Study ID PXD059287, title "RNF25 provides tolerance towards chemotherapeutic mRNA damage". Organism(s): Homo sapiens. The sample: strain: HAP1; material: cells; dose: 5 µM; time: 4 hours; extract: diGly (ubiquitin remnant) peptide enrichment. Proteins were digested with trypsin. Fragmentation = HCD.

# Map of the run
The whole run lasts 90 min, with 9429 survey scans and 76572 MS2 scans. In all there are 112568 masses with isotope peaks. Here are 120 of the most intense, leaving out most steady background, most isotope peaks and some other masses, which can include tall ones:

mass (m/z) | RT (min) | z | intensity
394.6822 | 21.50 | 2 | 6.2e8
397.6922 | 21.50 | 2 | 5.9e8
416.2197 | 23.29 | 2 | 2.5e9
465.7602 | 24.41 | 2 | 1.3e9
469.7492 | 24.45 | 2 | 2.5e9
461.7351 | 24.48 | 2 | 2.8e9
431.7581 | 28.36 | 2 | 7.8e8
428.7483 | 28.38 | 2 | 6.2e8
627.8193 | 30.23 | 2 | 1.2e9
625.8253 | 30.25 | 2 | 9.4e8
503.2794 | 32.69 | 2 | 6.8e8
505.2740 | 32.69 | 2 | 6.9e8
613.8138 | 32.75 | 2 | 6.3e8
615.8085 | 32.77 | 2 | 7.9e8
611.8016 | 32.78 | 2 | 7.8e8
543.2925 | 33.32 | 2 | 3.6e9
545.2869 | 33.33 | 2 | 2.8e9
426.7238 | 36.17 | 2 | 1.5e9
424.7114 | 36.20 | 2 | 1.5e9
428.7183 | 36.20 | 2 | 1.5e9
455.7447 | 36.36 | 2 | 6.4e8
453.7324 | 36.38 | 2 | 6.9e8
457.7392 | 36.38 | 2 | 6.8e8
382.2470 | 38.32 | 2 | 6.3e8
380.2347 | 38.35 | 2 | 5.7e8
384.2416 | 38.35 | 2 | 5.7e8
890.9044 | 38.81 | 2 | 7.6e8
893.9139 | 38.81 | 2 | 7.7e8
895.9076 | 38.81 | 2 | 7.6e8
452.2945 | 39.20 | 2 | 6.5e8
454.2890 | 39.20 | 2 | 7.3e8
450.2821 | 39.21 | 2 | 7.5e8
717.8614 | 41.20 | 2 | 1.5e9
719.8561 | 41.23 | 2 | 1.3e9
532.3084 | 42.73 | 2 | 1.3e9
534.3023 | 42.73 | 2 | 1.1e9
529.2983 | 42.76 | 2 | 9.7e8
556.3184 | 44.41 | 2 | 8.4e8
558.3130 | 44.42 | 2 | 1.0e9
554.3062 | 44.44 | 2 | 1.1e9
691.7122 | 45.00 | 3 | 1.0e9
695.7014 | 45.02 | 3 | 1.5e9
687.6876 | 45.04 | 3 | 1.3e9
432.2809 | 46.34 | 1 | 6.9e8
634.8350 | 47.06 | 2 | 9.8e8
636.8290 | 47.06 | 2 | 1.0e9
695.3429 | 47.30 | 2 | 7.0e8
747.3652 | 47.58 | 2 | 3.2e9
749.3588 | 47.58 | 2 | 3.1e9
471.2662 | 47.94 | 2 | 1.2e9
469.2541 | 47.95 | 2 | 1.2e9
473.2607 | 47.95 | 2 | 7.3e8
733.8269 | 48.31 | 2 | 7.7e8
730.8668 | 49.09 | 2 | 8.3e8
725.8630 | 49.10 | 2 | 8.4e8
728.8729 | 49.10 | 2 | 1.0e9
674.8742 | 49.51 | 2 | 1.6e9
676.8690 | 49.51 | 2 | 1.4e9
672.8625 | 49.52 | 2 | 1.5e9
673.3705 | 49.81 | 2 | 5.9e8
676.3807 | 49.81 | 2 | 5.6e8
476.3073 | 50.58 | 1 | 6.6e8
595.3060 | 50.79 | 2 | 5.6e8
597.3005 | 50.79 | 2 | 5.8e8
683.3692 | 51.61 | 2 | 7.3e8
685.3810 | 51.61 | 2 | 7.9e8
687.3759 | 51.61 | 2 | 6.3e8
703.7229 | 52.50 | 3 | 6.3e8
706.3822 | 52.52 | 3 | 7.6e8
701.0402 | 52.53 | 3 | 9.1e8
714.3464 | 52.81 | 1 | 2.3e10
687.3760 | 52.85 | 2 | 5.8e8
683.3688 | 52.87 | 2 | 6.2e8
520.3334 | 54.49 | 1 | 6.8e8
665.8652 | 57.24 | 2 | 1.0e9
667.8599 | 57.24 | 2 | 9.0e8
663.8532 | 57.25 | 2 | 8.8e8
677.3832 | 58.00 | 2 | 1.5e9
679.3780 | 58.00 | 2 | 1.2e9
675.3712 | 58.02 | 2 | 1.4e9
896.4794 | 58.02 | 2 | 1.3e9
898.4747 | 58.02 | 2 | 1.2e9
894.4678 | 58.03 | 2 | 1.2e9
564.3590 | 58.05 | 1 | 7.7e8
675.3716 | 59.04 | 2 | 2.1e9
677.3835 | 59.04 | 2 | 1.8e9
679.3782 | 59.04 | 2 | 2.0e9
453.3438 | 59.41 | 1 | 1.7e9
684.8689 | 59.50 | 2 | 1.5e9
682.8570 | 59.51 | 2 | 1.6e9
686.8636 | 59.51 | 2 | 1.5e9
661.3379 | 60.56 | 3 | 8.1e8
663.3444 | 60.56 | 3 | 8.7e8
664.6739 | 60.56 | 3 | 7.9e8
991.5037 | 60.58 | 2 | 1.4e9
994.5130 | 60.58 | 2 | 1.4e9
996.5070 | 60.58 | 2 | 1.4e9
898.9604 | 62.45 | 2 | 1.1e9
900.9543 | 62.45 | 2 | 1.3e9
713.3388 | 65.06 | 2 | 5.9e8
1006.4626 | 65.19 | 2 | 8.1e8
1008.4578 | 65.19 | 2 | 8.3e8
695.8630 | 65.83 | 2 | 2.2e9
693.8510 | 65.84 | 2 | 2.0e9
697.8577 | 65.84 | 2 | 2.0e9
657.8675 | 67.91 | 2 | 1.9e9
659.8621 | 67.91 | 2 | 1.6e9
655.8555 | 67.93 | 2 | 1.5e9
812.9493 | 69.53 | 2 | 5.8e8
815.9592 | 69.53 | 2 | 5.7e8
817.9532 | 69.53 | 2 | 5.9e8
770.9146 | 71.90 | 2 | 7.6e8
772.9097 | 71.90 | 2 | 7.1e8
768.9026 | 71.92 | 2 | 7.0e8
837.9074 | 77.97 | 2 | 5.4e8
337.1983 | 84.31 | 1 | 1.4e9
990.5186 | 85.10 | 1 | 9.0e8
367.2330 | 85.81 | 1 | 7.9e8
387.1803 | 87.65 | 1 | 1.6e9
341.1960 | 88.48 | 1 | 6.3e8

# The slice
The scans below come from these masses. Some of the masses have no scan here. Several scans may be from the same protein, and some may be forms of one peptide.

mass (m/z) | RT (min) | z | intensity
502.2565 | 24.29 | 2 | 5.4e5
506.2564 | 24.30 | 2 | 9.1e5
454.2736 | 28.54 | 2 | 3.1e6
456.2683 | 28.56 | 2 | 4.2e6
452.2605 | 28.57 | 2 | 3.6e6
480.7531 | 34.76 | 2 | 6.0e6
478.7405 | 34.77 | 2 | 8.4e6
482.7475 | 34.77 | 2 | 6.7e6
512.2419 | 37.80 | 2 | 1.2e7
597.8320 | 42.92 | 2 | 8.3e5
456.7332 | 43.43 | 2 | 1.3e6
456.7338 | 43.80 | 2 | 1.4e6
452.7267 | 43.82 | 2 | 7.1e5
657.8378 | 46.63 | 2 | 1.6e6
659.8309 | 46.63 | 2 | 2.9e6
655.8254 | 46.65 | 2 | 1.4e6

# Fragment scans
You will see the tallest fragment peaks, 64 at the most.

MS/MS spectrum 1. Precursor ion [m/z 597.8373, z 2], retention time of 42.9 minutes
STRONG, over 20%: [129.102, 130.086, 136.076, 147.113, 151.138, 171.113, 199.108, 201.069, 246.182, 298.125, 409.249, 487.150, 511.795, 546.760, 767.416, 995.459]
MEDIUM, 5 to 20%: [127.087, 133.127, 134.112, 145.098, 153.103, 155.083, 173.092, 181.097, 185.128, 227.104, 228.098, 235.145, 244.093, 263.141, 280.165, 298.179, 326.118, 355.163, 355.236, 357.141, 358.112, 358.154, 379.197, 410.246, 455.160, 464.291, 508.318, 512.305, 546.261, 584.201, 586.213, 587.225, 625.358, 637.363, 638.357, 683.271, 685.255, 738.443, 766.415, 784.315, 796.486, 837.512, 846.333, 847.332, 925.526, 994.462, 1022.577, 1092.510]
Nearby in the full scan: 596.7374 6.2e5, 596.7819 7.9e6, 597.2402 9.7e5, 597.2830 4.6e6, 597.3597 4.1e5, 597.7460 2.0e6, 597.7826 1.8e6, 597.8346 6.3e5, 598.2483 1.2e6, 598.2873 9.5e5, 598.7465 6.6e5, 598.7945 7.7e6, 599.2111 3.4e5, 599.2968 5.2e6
Peak labels:
- y(1), 151.138
- y(6), 796.486
- y(7), 925.526
- y(8), 1022.577
- y(8)^2+, 511.795
- b(2), 173.092
- y(1)-H2O, 133.127
- y(1)-NH3, 134.112
- b(2)-H2O, 155.083
- a(2), 145.098
- Y immonium, 136.076
Proposed sequence: ATPEQYQILK[Label:2H(4)] (medium)

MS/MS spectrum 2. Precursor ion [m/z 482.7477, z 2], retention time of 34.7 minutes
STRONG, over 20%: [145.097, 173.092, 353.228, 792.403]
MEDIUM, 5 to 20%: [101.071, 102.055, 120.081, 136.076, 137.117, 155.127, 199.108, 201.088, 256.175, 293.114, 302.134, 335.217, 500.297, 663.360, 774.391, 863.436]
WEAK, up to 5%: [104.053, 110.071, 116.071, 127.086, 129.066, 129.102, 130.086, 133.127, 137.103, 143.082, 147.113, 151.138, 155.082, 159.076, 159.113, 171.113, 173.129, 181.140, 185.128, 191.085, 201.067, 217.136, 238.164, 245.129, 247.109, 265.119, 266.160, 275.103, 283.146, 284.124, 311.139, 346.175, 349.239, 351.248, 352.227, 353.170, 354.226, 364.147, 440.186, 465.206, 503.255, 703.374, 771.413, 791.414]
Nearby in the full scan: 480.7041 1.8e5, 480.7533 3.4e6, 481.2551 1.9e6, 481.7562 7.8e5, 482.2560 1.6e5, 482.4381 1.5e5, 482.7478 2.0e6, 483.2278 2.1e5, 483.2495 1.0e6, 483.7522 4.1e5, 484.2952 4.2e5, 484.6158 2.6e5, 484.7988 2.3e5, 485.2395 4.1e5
Peak labels:
- y(1), 155.127
- y(2), 256.175
- y(3), 353.228
- y(4), 500.297
- y(5), 663.360
- y(6), 792.403
- y(7), 863.436
- b(2), 173.092
- b(3), 302.134
- y(1)-H2O, 137.117
- y(2)-H2O, 238.164
- y(3)-H2O, 335.217
- y(6)-H2O, 774.391
- b(2)-H2O, 155.082
- b(3)-H2O, 284.124
- a(2), 145.097
- internal-PT-CO, 171.113
- internal-PT, 199.108
- internal-AE, 201.088
- internal-FP-CO, 217.136
- internal-FP, 245.129
- internal-EY-CO, 265.119
- internal-EY-H2O, 275.103
- internal-YF-CO, 283.146
- internal-EY, 293.114
- internal-YF, 311.139
- internal-FPT, 346.175
- E immonium, 102.055
- F immonium, 120.081
- Y immonium, 136.076
Proposed sequence: TAEYFPTK[Label:13C(6)15N(2)] (high)

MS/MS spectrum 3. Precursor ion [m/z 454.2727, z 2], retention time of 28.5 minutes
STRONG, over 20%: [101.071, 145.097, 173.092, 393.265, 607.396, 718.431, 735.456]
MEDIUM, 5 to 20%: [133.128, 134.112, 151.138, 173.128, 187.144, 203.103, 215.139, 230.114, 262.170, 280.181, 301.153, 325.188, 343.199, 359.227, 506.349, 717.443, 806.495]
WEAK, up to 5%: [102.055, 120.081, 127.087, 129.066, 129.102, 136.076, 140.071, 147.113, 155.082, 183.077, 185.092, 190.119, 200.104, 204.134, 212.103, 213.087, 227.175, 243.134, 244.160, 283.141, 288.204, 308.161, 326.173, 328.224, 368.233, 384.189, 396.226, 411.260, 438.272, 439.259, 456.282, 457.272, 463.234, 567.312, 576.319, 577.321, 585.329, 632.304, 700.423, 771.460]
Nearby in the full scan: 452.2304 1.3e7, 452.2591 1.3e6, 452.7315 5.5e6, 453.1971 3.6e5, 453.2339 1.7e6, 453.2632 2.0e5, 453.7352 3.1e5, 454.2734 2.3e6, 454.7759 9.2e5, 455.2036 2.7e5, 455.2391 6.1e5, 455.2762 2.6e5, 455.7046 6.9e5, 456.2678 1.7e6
Peak labels:
- y(1), 151.138
- y(2), 280.181
- y(3), 393.265
- y(4), 506.349
- y(5), 607.396
- y(6), 735.456
- y(6)^2+, 368.233
- y(7), 806.495
- b(2), 173.092
- b(3), 301.153
- y(1)-H2O, 133.128
- y(1)-NH3, 134.112
- y(2)-H2O, 262.170
- y(6)-H2O, 717.443
- y(6)-NH3, 718.431
- y(6)-H2O^2+, 359.227
- b(2)-H2O, 155.082
- b(3)-H2O, 283.141
- b(4)-H2O, 384.189
- a(2), 145.097
- internal-TI-CO, 187.144
- internal-AQ, 200.104
- internal-QT-H2O, 212.103
- internal-TI, 215.139
- internal-IL, 227.175
- internal-QT, 230.114
- internal-LE, 243.134
- internal-QTI-H2O, 325.188
- internal-TIL, 328.224
- internal-QTI, 343.199
- internal-QTIL, 456.282
- Q immonium, 101.071
- E immonium, 102.055
Proposed sequence: TAQTILEK[Label:2H(4)] (high)

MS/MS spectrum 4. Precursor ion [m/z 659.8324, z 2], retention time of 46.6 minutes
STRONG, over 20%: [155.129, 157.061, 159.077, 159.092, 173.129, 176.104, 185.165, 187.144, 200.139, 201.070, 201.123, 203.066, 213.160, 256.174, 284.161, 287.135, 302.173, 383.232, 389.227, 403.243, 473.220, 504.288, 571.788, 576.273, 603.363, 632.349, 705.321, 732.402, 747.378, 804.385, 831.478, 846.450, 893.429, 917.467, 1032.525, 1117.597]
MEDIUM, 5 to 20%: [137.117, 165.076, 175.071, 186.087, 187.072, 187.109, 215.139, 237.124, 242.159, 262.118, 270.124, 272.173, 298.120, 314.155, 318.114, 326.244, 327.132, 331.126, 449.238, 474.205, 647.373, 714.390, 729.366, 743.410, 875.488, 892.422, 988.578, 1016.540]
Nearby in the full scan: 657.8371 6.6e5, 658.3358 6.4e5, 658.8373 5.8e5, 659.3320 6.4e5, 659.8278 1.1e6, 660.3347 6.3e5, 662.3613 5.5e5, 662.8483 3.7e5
Peak labels:
- y(1), 155.129
- y(2), 256.174
- y(3), 403.243
- y(4), 504.288
- y(6), 632.349
- y(7), 747.378
- y(8), 846.450
- y(9), 1032.525
- b(2), 159.077
- b(3), 287.135
- b(4), 473.220
- y(1)-H2O, 137.117
- y(7)-H2O, 729.366
- y(10)-H2O^2+, 571.788
- W immonium, 159.092
Proposed sequence: TGQWVDGATFTK[Label:13C(6)15N(2)] (high)

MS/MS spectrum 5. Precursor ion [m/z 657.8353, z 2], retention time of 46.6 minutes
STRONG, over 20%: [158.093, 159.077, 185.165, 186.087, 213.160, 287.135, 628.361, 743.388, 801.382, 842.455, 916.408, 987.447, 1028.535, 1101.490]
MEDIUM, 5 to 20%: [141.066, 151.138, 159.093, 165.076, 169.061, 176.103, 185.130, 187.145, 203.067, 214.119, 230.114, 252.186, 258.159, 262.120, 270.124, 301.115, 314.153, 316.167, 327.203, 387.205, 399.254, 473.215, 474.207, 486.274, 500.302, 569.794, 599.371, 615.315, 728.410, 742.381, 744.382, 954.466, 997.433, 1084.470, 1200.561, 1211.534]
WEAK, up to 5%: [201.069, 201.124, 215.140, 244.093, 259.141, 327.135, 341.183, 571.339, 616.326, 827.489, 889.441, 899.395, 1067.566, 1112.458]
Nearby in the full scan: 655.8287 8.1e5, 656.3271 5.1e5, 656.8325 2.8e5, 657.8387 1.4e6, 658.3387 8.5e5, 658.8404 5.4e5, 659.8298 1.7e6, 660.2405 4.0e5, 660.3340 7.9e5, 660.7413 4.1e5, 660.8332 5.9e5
Compared with scan 4, the neutral mass is about 3.99 Da lighter. The peaks in common include scan 4's b(2), b(3) and b(4). Shifted by that mass: scan 4's y(1) to 151.138, y(2) to 252.186, y(3) to 399.254, y(4) to 500.302, y(6) to 628.361.
Peak labels:
- y(1), 151.138
- y(2), 252.186
- y(3), 399.254
- y(4), 500.302
- y(5), 571.339
- y(6), 628.361
- y(7), 743.388
- y(8), 842.455
- y(9), 1028.535
- b(2), 159.077
- b(3), 287.135
- b(4), 473.215
- b(9), 916.408
- y(10)-H2O^2+, 569.794
- b(2)-H2O, 141.066
- b(9)-NH3, 899.395
- a(3), 259.141
- internal-GAT, 230.114
- internal-DGA, 244.093
- W immonium, 159.093
Proposed sequence: TGQWVDGATFTK[Label:2H(4)] (high)

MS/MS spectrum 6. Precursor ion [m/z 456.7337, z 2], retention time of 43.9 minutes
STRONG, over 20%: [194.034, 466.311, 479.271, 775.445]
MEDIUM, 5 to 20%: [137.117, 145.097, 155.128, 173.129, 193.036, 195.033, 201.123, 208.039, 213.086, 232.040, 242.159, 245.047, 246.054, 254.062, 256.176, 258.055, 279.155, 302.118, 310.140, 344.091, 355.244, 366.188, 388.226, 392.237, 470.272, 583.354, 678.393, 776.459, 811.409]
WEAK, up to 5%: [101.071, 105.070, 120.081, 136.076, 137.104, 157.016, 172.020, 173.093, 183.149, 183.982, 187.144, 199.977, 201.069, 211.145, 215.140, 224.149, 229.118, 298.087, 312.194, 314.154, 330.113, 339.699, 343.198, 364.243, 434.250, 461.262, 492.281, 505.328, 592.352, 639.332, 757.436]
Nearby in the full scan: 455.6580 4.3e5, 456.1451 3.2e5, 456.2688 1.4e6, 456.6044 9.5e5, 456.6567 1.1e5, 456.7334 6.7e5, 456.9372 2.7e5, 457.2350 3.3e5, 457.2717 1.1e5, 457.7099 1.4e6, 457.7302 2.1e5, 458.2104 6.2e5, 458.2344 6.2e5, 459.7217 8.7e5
Peak labels:
- y(1), 155.128
- y(2), 242.159
- y(3), 355.244
- y(4), 470.272
- y(5), 583.354
- y(6), 811.409
- b(2), 330.113
- y(1)-H2O, 137.117
- y(2)-H2O, 224.149
- a(2), 302.118
Proposed sequence: TC[+125.0477]LDLSK[+8.0142] (fairly high)

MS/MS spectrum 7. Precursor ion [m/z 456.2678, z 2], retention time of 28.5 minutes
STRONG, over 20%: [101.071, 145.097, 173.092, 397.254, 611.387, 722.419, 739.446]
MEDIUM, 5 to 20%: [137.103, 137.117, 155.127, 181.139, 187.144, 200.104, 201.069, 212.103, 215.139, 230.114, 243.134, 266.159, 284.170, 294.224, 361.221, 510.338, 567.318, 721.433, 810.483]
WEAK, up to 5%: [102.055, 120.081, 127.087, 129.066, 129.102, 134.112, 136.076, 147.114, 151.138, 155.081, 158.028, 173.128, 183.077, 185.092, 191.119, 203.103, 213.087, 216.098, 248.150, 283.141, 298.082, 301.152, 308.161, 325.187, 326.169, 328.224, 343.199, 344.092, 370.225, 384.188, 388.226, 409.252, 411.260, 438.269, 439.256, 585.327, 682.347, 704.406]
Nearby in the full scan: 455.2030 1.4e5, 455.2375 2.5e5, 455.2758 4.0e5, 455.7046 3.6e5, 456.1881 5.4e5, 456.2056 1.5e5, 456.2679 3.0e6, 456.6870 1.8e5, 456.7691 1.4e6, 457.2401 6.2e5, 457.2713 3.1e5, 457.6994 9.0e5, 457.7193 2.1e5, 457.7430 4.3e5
Relative to scan 3, the neutral mass is about 3.99 Da heavier. The peaks in common include that scan's b(2) and b(3). Moved by the same mass: scan 3's y(1) to 155.127, y(2) to 284.170, y(3) to 397.254, y(4) to 510.338, y(5) to 611.387.
Peak labels:
- y(1), 155.127
- y(2), 284.170
- y(3), 397.254
- y(4), 510.338
- y(5), 611.387
- y(6), 739.446
- y(6)^2+, 370.225
- y(7), 810.483
- b(2), 173.092
- b(3), 301.152
- y(1)-H2O, 137.117
- y(2)-H2O, 266.159
- y(6)-H2O, 721.433
- y(6)-NH3, 722.419
- y(6)-H2O^2+, 361.221
- b(2)-H2O, 155.081
- b(3)-H2O, 283.141
- b(4)-H2O, 384.188
- a(2), 145.097
- internal-TI-CO, 187.144
- internal-AQ, 200.104
- internal-QT-H2O, 212.103
- internal-TI, 215.139
- internal-QT, 230.114
- internal-LE, 243.134
- internal-QTI-H2O, 325.187
- internal-TIL, 328.224
- internal-QTI, 343.199
- Q immonium, 101.071
- E immonium, 102.055
Proposed sequence: TAQTILEK[Label:13C(6)15N(2)] (high)

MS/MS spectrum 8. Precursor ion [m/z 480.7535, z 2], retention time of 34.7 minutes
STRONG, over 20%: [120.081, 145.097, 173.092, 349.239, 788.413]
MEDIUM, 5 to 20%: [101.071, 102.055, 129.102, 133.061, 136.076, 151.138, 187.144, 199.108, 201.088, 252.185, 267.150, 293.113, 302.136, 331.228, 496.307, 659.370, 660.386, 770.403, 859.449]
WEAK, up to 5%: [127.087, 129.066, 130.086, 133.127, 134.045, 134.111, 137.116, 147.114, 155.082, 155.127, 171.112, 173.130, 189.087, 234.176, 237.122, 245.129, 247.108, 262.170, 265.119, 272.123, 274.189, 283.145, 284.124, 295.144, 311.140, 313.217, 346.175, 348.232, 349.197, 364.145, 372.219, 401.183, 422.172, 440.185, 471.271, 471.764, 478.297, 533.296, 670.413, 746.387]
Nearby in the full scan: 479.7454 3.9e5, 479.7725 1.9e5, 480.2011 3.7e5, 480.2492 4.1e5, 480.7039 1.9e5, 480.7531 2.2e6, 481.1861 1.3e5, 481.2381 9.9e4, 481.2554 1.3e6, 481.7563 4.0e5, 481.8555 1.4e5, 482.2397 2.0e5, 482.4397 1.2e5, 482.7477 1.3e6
Compared with scan 2, this peptide measures about 3.99 Da lighter. Shared peaks include scan 2's b(2) and b(3). Shifted by that mass: scan 2's y(1) to 151.138, y(2) to 252.185, y(3) to 349.239, y(4) to 496.307, y(5) to 659.370.
Peak labels:
- y(1), 151.138
- y(2), 252.185
- y(3), 349.239
- y(4), 496.307
- y(5), 659.370
- y(6), 788.413
- y(7), 859.449
- b(2), 173.092
- b(3), 302.136
- y(1)-H2O, 133.127
- y(1)-NH3, 134.111
- y(2)-H2O, 234.176
- y(3)-H2O, 331.228
- y(4)-H2O, 478.297
- y(6)-H2O, 770.403
- b(2)-H2O, 155.082
- b(3)-H2O, 284.124
- a(2), 145.097
- internal-PT-CO, 171.112
- internal-PT, 199.108
- internal-AE, 201.088
- internal-FP, 245.129
- internal-EY-CO, 265.119
- internal-YF-CO, 283.145
- internal-EY, 293.113
- internal-YF, 311.140
- internal-FPT, 346.175
- E immonium, 102.055
- F immonium, 120.081
- Y immonium, 136.076
Proposed sequence: TAEYFPTK[Label:2H(4)] (high)

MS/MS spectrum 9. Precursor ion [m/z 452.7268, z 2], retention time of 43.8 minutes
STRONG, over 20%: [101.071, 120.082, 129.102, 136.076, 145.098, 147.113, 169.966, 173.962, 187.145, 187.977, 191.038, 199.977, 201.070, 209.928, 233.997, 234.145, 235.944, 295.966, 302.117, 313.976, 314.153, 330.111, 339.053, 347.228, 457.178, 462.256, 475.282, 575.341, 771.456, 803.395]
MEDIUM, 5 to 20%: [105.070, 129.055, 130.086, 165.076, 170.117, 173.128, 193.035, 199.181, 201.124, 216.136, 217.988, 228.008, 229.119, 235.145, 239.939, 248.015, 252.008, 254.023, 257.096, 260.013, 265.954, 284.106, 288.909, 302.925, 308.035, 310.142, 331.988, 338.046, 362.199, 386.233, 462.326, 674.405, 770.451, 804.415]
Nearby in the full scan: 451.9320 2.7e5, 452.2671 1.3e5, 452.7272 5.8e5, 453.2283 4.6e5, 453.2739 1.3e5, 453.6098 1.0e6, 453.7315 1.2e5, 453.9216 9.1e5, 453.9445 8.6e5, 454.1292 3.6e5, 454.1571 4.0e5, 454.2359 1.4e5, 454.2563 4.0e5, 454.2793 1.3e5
Compared with scan 6, this peptide measures about 8.01 Da lighter. The peaks in common include scan 6's b(2). Moved by the same mass: that scan's y(1) to 147.113, y(2) to 234.145, y(3) to 347.228, y(4) to 462.256, y(5) to 575.341.
Peak labels:
- y(1), 147.113
- y(2), 234.145
- y(3), 347.228
- y(4), 462.256
- y(5), 575.341
- y(6), 803.395
- b(2), 330.111
- y(1)-H2O, 129.102
- y(1)-NH3, 130.086
- y(2)-H2O, 216.136
- a(2), 302.117
- internal-C[+125.0477]LD, 457.178
Proposed sequence: TC[+125.0477]LDLSK (fairly high)

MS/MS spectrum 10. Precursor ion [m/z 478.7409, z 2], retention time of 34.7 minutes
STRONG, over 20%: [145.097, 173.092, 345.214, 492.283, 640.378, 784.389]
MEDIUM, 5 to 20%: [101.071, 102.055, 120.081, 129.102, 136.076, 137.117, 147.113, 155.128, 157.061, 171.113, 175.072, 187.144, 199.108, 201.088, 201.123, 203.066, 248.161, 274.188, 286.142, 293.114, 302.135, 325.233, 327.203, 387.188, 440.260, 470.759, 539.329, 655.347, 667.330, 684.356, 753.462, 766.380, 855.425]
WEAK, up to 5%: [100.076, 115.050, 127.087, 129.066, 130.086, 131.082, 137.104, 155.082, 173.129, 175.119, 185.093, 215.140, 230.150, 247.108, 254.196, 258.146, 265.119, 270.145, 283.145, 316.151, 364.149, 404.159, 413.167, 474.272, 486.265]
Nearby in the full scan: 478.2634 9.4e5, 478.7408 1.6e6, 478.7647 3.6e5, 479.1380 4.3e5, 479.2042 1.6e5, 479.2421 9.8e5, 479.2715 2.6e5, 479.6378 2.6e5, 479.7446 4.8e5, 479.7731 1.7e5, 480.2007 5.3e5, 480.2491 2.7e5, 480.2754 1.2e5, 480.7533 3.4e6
Against scan 8, this peptide measures about 4.03 Da lighter. Shared peaks include that scan's b(2) and b(3). Moved by the same mass: scan 8's y(1) to 147.113, y(2) to 248.161, y(3) to 345.214, y(4) to 492.283, y(5) to 655.347.
Peak labels:
- y(1), 147.113
- y(2), 248.161
- y(3), 345.214
- y(4), 492.283
- y(5), 655.347
- y(6), 784.389
- y(7), 855.425
- b(2), 173.092
- b(3), 302.135
- y(1)-H2O, 129.102
- y(1)-NH3, 130.086
- y(2)-H2O, 230.150
- y(3)-H2O, 327.203
- y(4)-H2O, 474.272
- y(6)-H2O, 766.380
- b(2)-H2O, 155.082
- a(2), 145.097
- internal-PT-CO, 171.113
- internal-PT, 199.108
- internal-AE, 201.088
- internal-EY-CO, 265.119
- internal-EY, 293.114
- internal-AEY, 364.149
- E immonium, 102.055
- F immonium, 120.081
- Y immonium, 136.076
Proposed sequence: TAEYFPTK (high)

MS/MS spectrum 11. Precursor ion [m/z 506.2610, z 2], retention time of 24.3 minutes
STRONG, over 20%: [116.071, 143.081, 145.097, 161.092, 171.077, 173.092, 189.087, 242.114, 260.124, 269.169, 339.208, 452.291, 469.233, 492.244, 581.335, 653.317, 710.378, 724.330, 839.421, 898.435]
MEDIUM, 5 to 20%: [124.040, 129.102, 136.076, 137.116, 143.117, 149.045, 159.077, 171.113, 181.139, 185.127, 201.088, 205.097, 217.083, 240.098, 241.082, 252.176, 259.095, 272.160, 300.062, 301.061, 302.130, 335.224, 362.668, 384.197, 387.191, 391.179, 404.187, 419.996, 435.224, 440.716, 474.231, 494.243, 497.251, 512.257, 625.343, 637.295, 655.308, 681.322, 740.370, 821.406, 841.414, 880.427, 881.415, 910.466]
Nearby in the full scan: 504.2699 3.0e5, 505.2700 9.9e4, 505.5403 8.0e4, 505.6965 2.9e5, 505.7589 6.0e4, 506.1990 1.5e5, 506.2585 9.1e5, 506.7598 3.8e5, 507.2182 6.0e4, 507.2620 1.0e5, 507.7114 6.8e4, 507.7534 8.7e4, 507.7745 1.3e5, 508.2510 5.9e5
Peak labels:
- y(2), 269.169
- y(3), 384.197
- y(4), 512.257
- y(5), 625.343
- y(6), 740.370
- y(7), 841.414
- y(8), 898.435
- b(2), 171.113
- b(3), 272.160
- b(4), 387.191
- y(1)-H2O, 137.116
- y(4)-H2O, 494.243
- y(8)-H2O, 880.427
- y(8)-NH3, 881.415
- y(8)-H2O^2+, 440.716
- a(2), 143.117
- precursor-H2O^2+, 497.251
Proposed sequence: IGTDIQDNK[Label:13C(6)15N(2)] (fairly high)

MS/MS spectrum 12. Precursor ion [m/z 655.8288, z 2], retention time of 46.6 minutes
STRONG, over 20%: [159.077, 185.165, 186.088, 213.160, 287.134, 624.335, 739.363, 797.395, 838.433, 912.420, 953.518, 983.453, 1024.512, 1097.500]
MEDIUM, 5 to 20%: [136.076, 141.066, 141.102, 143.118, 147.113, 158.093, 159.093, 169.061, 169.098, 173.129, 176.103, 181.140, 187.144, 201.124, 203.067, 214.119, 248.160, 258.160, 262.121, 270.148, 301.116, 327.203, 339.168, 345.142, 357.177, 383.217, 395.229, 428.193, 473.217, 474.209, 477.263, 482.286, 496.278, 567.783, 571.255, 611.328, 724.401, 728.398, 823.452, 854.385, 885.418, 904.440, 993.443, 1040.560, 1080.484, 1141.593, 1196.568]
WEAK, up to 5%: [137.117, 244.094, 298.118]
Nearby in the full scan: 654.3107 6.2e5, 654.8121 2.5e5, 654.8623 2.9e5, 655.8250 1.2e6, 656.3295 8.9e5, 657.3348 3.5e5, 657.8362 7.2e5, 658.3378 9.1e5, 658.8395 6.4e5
Against scan 5, this peptide measures about 4.01 Da lighter. Recurring here: scan 5's b(2), b(3) and b(4). Moved by the same mass: that scan's y(4) to 496.278, y(6) to 624.335, y(7) to 739.363, y(8) to 838.433, y(9) to 1024.512.
Peak labels:
- y(1), 147.113
- y(2), 248.160
- y(3), 395.229
- y(4), 496.278
- y(6), 624.335
- y(7), 739.363
- y(8), 838.433
- y(9), 1024.512
- b(2), 159.077
- b(3), 287.134
- b(4), 473.217
- y(10)-H2O^2+, 567.783
- b(2)-H2O, 141.066
- internal-DGA, 244.094
- internal-DGAT, 345.142
- W immonium, 159.093
Proposed sequence: TGQWVDGATFTK (fairly high)

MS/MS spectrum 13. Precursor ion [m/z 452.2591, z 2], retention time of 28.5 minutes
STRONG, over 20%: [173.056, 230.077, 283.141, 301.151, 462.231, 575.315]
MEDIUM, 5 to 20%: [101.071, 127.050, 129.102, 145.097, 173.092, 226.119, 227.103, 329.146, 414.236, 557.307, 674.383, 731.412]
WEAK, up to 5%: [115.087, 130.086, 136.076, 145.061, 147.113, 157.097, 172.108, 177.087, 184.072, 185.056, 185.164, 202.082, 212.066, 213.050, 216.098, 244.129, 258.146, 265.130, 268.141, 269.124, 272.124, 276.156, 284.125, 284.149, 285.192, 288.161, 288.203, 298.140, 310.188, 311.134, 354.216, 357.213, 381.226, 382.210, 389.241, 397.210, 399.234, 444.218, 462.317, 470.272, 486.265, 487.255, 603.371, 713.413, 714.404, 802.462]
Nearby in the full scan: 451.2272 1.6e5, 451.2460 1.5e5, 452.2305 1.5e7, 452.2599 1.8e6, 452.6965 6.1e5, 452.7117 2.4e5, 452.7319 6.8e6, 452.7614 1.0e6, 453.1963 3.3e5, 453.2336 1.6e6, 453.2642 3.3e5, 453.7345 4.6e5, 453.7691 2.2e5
Relative to scan 3, this peptide measures about 4.03 Da lighter. Recurring here: that scan's b(2) and b(3). Shifted by that mass: that scan's y(1) to 147.113, y(2) to 276.156, y(3) to 389.241, y(5) to 603.371, y(7) to 802.462.
Peak labels:
- y(1), 147.113
- y(2), 276.156
- y(3), 389.241
- y(5), 603.371
- y(7), 802.462
- b(2), 173.092
- b(3), 301.151
- y(1)-H2O, 129.102
- y(1)-NH3, 130.086
- y(2)-H2O, 258.146
- y(6)-H2O, 713.413
- y(6)-NH3, 714.404
- y(6)-H2O^2+, 357.213
- b(3)-H2O, 283.141
- b(3)-NH3, 284.125
- a(2), 145.097
- internal-AQTI, 414.236
- Q immonium, 101.071
Proposed sequence: TAQTILEK (fairly high)

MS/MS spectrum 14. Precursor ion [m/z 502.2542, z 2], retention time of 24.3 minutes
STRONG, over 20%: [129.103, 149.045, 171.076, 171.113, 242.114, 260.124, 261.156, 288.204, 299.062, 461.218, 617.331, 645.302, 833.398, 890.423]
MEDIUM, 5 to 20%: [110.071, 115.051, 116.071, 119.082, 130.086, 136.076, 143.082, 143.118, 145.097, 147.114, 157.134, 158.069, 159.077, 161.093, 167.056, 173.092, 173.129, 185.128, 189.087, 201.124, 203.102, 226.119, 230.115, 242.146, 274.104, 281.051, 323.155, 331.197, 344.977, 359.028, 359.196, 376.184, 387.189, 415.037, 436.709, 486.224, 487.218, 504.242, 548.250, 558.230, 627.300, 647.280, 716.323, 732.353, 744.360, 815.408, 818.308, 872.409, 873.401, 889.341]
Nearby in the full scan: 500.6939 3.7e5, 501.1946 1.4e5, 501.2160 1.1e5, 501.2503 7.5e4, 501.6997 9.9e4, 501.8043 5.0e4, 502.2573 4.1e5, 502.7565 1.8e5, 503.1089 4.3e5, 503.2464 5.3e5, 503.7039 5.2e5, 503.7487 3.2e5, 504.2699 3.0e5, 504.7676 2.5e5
Against scan 11, the neutral mass is about 8.01 Da lighter. Recurring here: that scan's b(2) and b(4). Moved by the same mass: that scan's y(2) to 261.156, y(3) to 376.184, y(4) to 504.242, y(5) to 617.331, y(6) to 732.353.
Peak labels:
- y(1), 147.114
- y(2), 261.156
- y(3), 376.184
- y(4), 504.242
- y(5), 617.331
- y(6), 732.353
- y(7), 833.398
- y(8), 890.423
- b(2), 171.113
- b(4), 387.189
- y(1)-H2O, 129.103
- y(1)-NH3, 130.086
- y(4)-H2O, 486.224
- y(4)-NH3, 487.218
- y(8)-H2O, 872.409
- y(8)-NH3, 873.401
- y(8)-H2O^2+, 436.709
- a(2), 143.118
- internal-GTD, 274.104
Proposed sequence: IGTDIQDNK (high)

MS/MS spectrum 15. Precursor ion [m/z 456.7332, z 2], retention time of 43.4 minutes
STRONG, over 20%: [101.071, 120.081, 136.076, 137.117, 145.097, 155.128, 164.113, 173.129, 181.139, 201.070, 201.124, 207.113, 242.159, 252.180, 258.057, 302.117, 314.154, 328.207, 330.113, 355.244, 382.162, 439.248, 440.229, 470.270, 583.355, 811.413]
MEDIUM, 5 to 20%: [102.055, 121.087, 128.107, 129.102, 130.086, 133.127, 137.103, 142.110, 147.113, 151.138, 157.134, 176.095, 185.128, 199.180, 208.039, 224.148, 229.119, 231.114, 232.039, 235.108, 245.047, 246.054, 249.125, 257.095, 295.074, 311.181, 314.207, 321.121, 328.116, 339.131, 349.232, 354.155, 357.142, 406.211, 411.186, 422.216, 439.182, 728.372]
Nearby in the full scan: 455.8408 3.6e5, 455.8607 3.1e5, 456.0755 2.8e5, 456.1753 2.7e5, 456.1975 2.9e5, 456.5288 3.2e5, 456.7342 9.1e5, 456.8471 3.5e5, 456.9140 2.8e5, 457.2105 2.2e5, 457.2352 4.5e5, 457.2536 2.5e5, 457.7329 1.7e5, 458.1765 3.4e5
The same precursor as scan 6 and at about the same time. Recurring here: that scan's b(2), y(1), y(2), y(3), y(4), y(5) and y(6).
Peak labels:
- y(1), 155.128
- y(2), 242.159
- y(3), 355.244
- y(4), 470.270
- y(5), 583.355
- y(6), 811.413
- y(6)^2+, 406.211
- b(2), 330.113
- y(1)-H2O, 137.117
- y(2)-H2O, 224.148
- a(2), 302.117
Proposed sequence: TC[+125.0477]LDLSK[+8.0142] (fairly high)

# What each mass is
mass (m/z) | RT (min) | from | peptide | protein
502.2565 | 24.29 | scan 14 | IGTDIQDNK | FDPS
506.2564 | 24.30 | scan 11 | IGTDIQDNK[Label:13C(6)15N(2)] | FDPS
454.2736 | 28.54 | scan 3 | TAQTILEK[Label:2H(4)] | RNASEH2A
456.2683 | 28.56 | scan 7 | TAQTILEK[Label:13C(6)15N(2)] | RNASEH2A
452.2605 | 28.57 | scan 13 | TAQTILEK | RNASEH2A
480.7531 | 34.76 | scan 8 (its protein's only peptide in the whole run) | TAEYFPTK[Label:2H(4)] | CERCAM (rests on one peptide)
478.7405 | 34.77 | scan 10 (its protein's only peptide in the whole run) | TAEYFPTK | CERCAM (rests on one peptide)
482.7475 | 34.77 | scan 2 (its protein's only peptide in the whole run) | TAEYFPTK[Label:13C(6)15N(2)] | CERCAM (rests on one peptide)
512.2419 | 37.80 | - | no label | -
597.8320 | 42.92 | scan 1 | ATPEQYQILK[Label:2H(4)] (uncertain) | FDPS, if the peptide is right
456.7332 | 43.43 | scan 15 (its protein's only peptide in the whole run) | TC[+125.0477]LDLSK[+8.0142] | ICA1 (rests on one peptide)
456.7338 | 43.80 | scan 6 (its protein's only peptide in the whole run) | TC[+125.0477]LDLSK[+8.0142] | ICA1 (rests on one peptide)
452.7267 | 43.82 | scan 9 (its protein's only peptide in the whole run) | TC[+125.0477]LDLSK | ICA1 (rests on one peptide)
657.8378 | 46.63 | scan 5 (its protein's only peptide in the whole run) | TGQWVDGATFTK[Label:2H(4)] | CLEC2B (rests on one peptide)
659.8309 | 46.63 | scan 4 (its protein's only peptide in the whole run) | TGQWVDGATFTK[Label:13C(6)15N(2)] | CLEC2B (rests on one peptide)
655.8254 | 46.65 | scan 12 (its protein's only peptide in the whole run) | TGQWVDGATFTK | CLEC2B (rests on one peptide)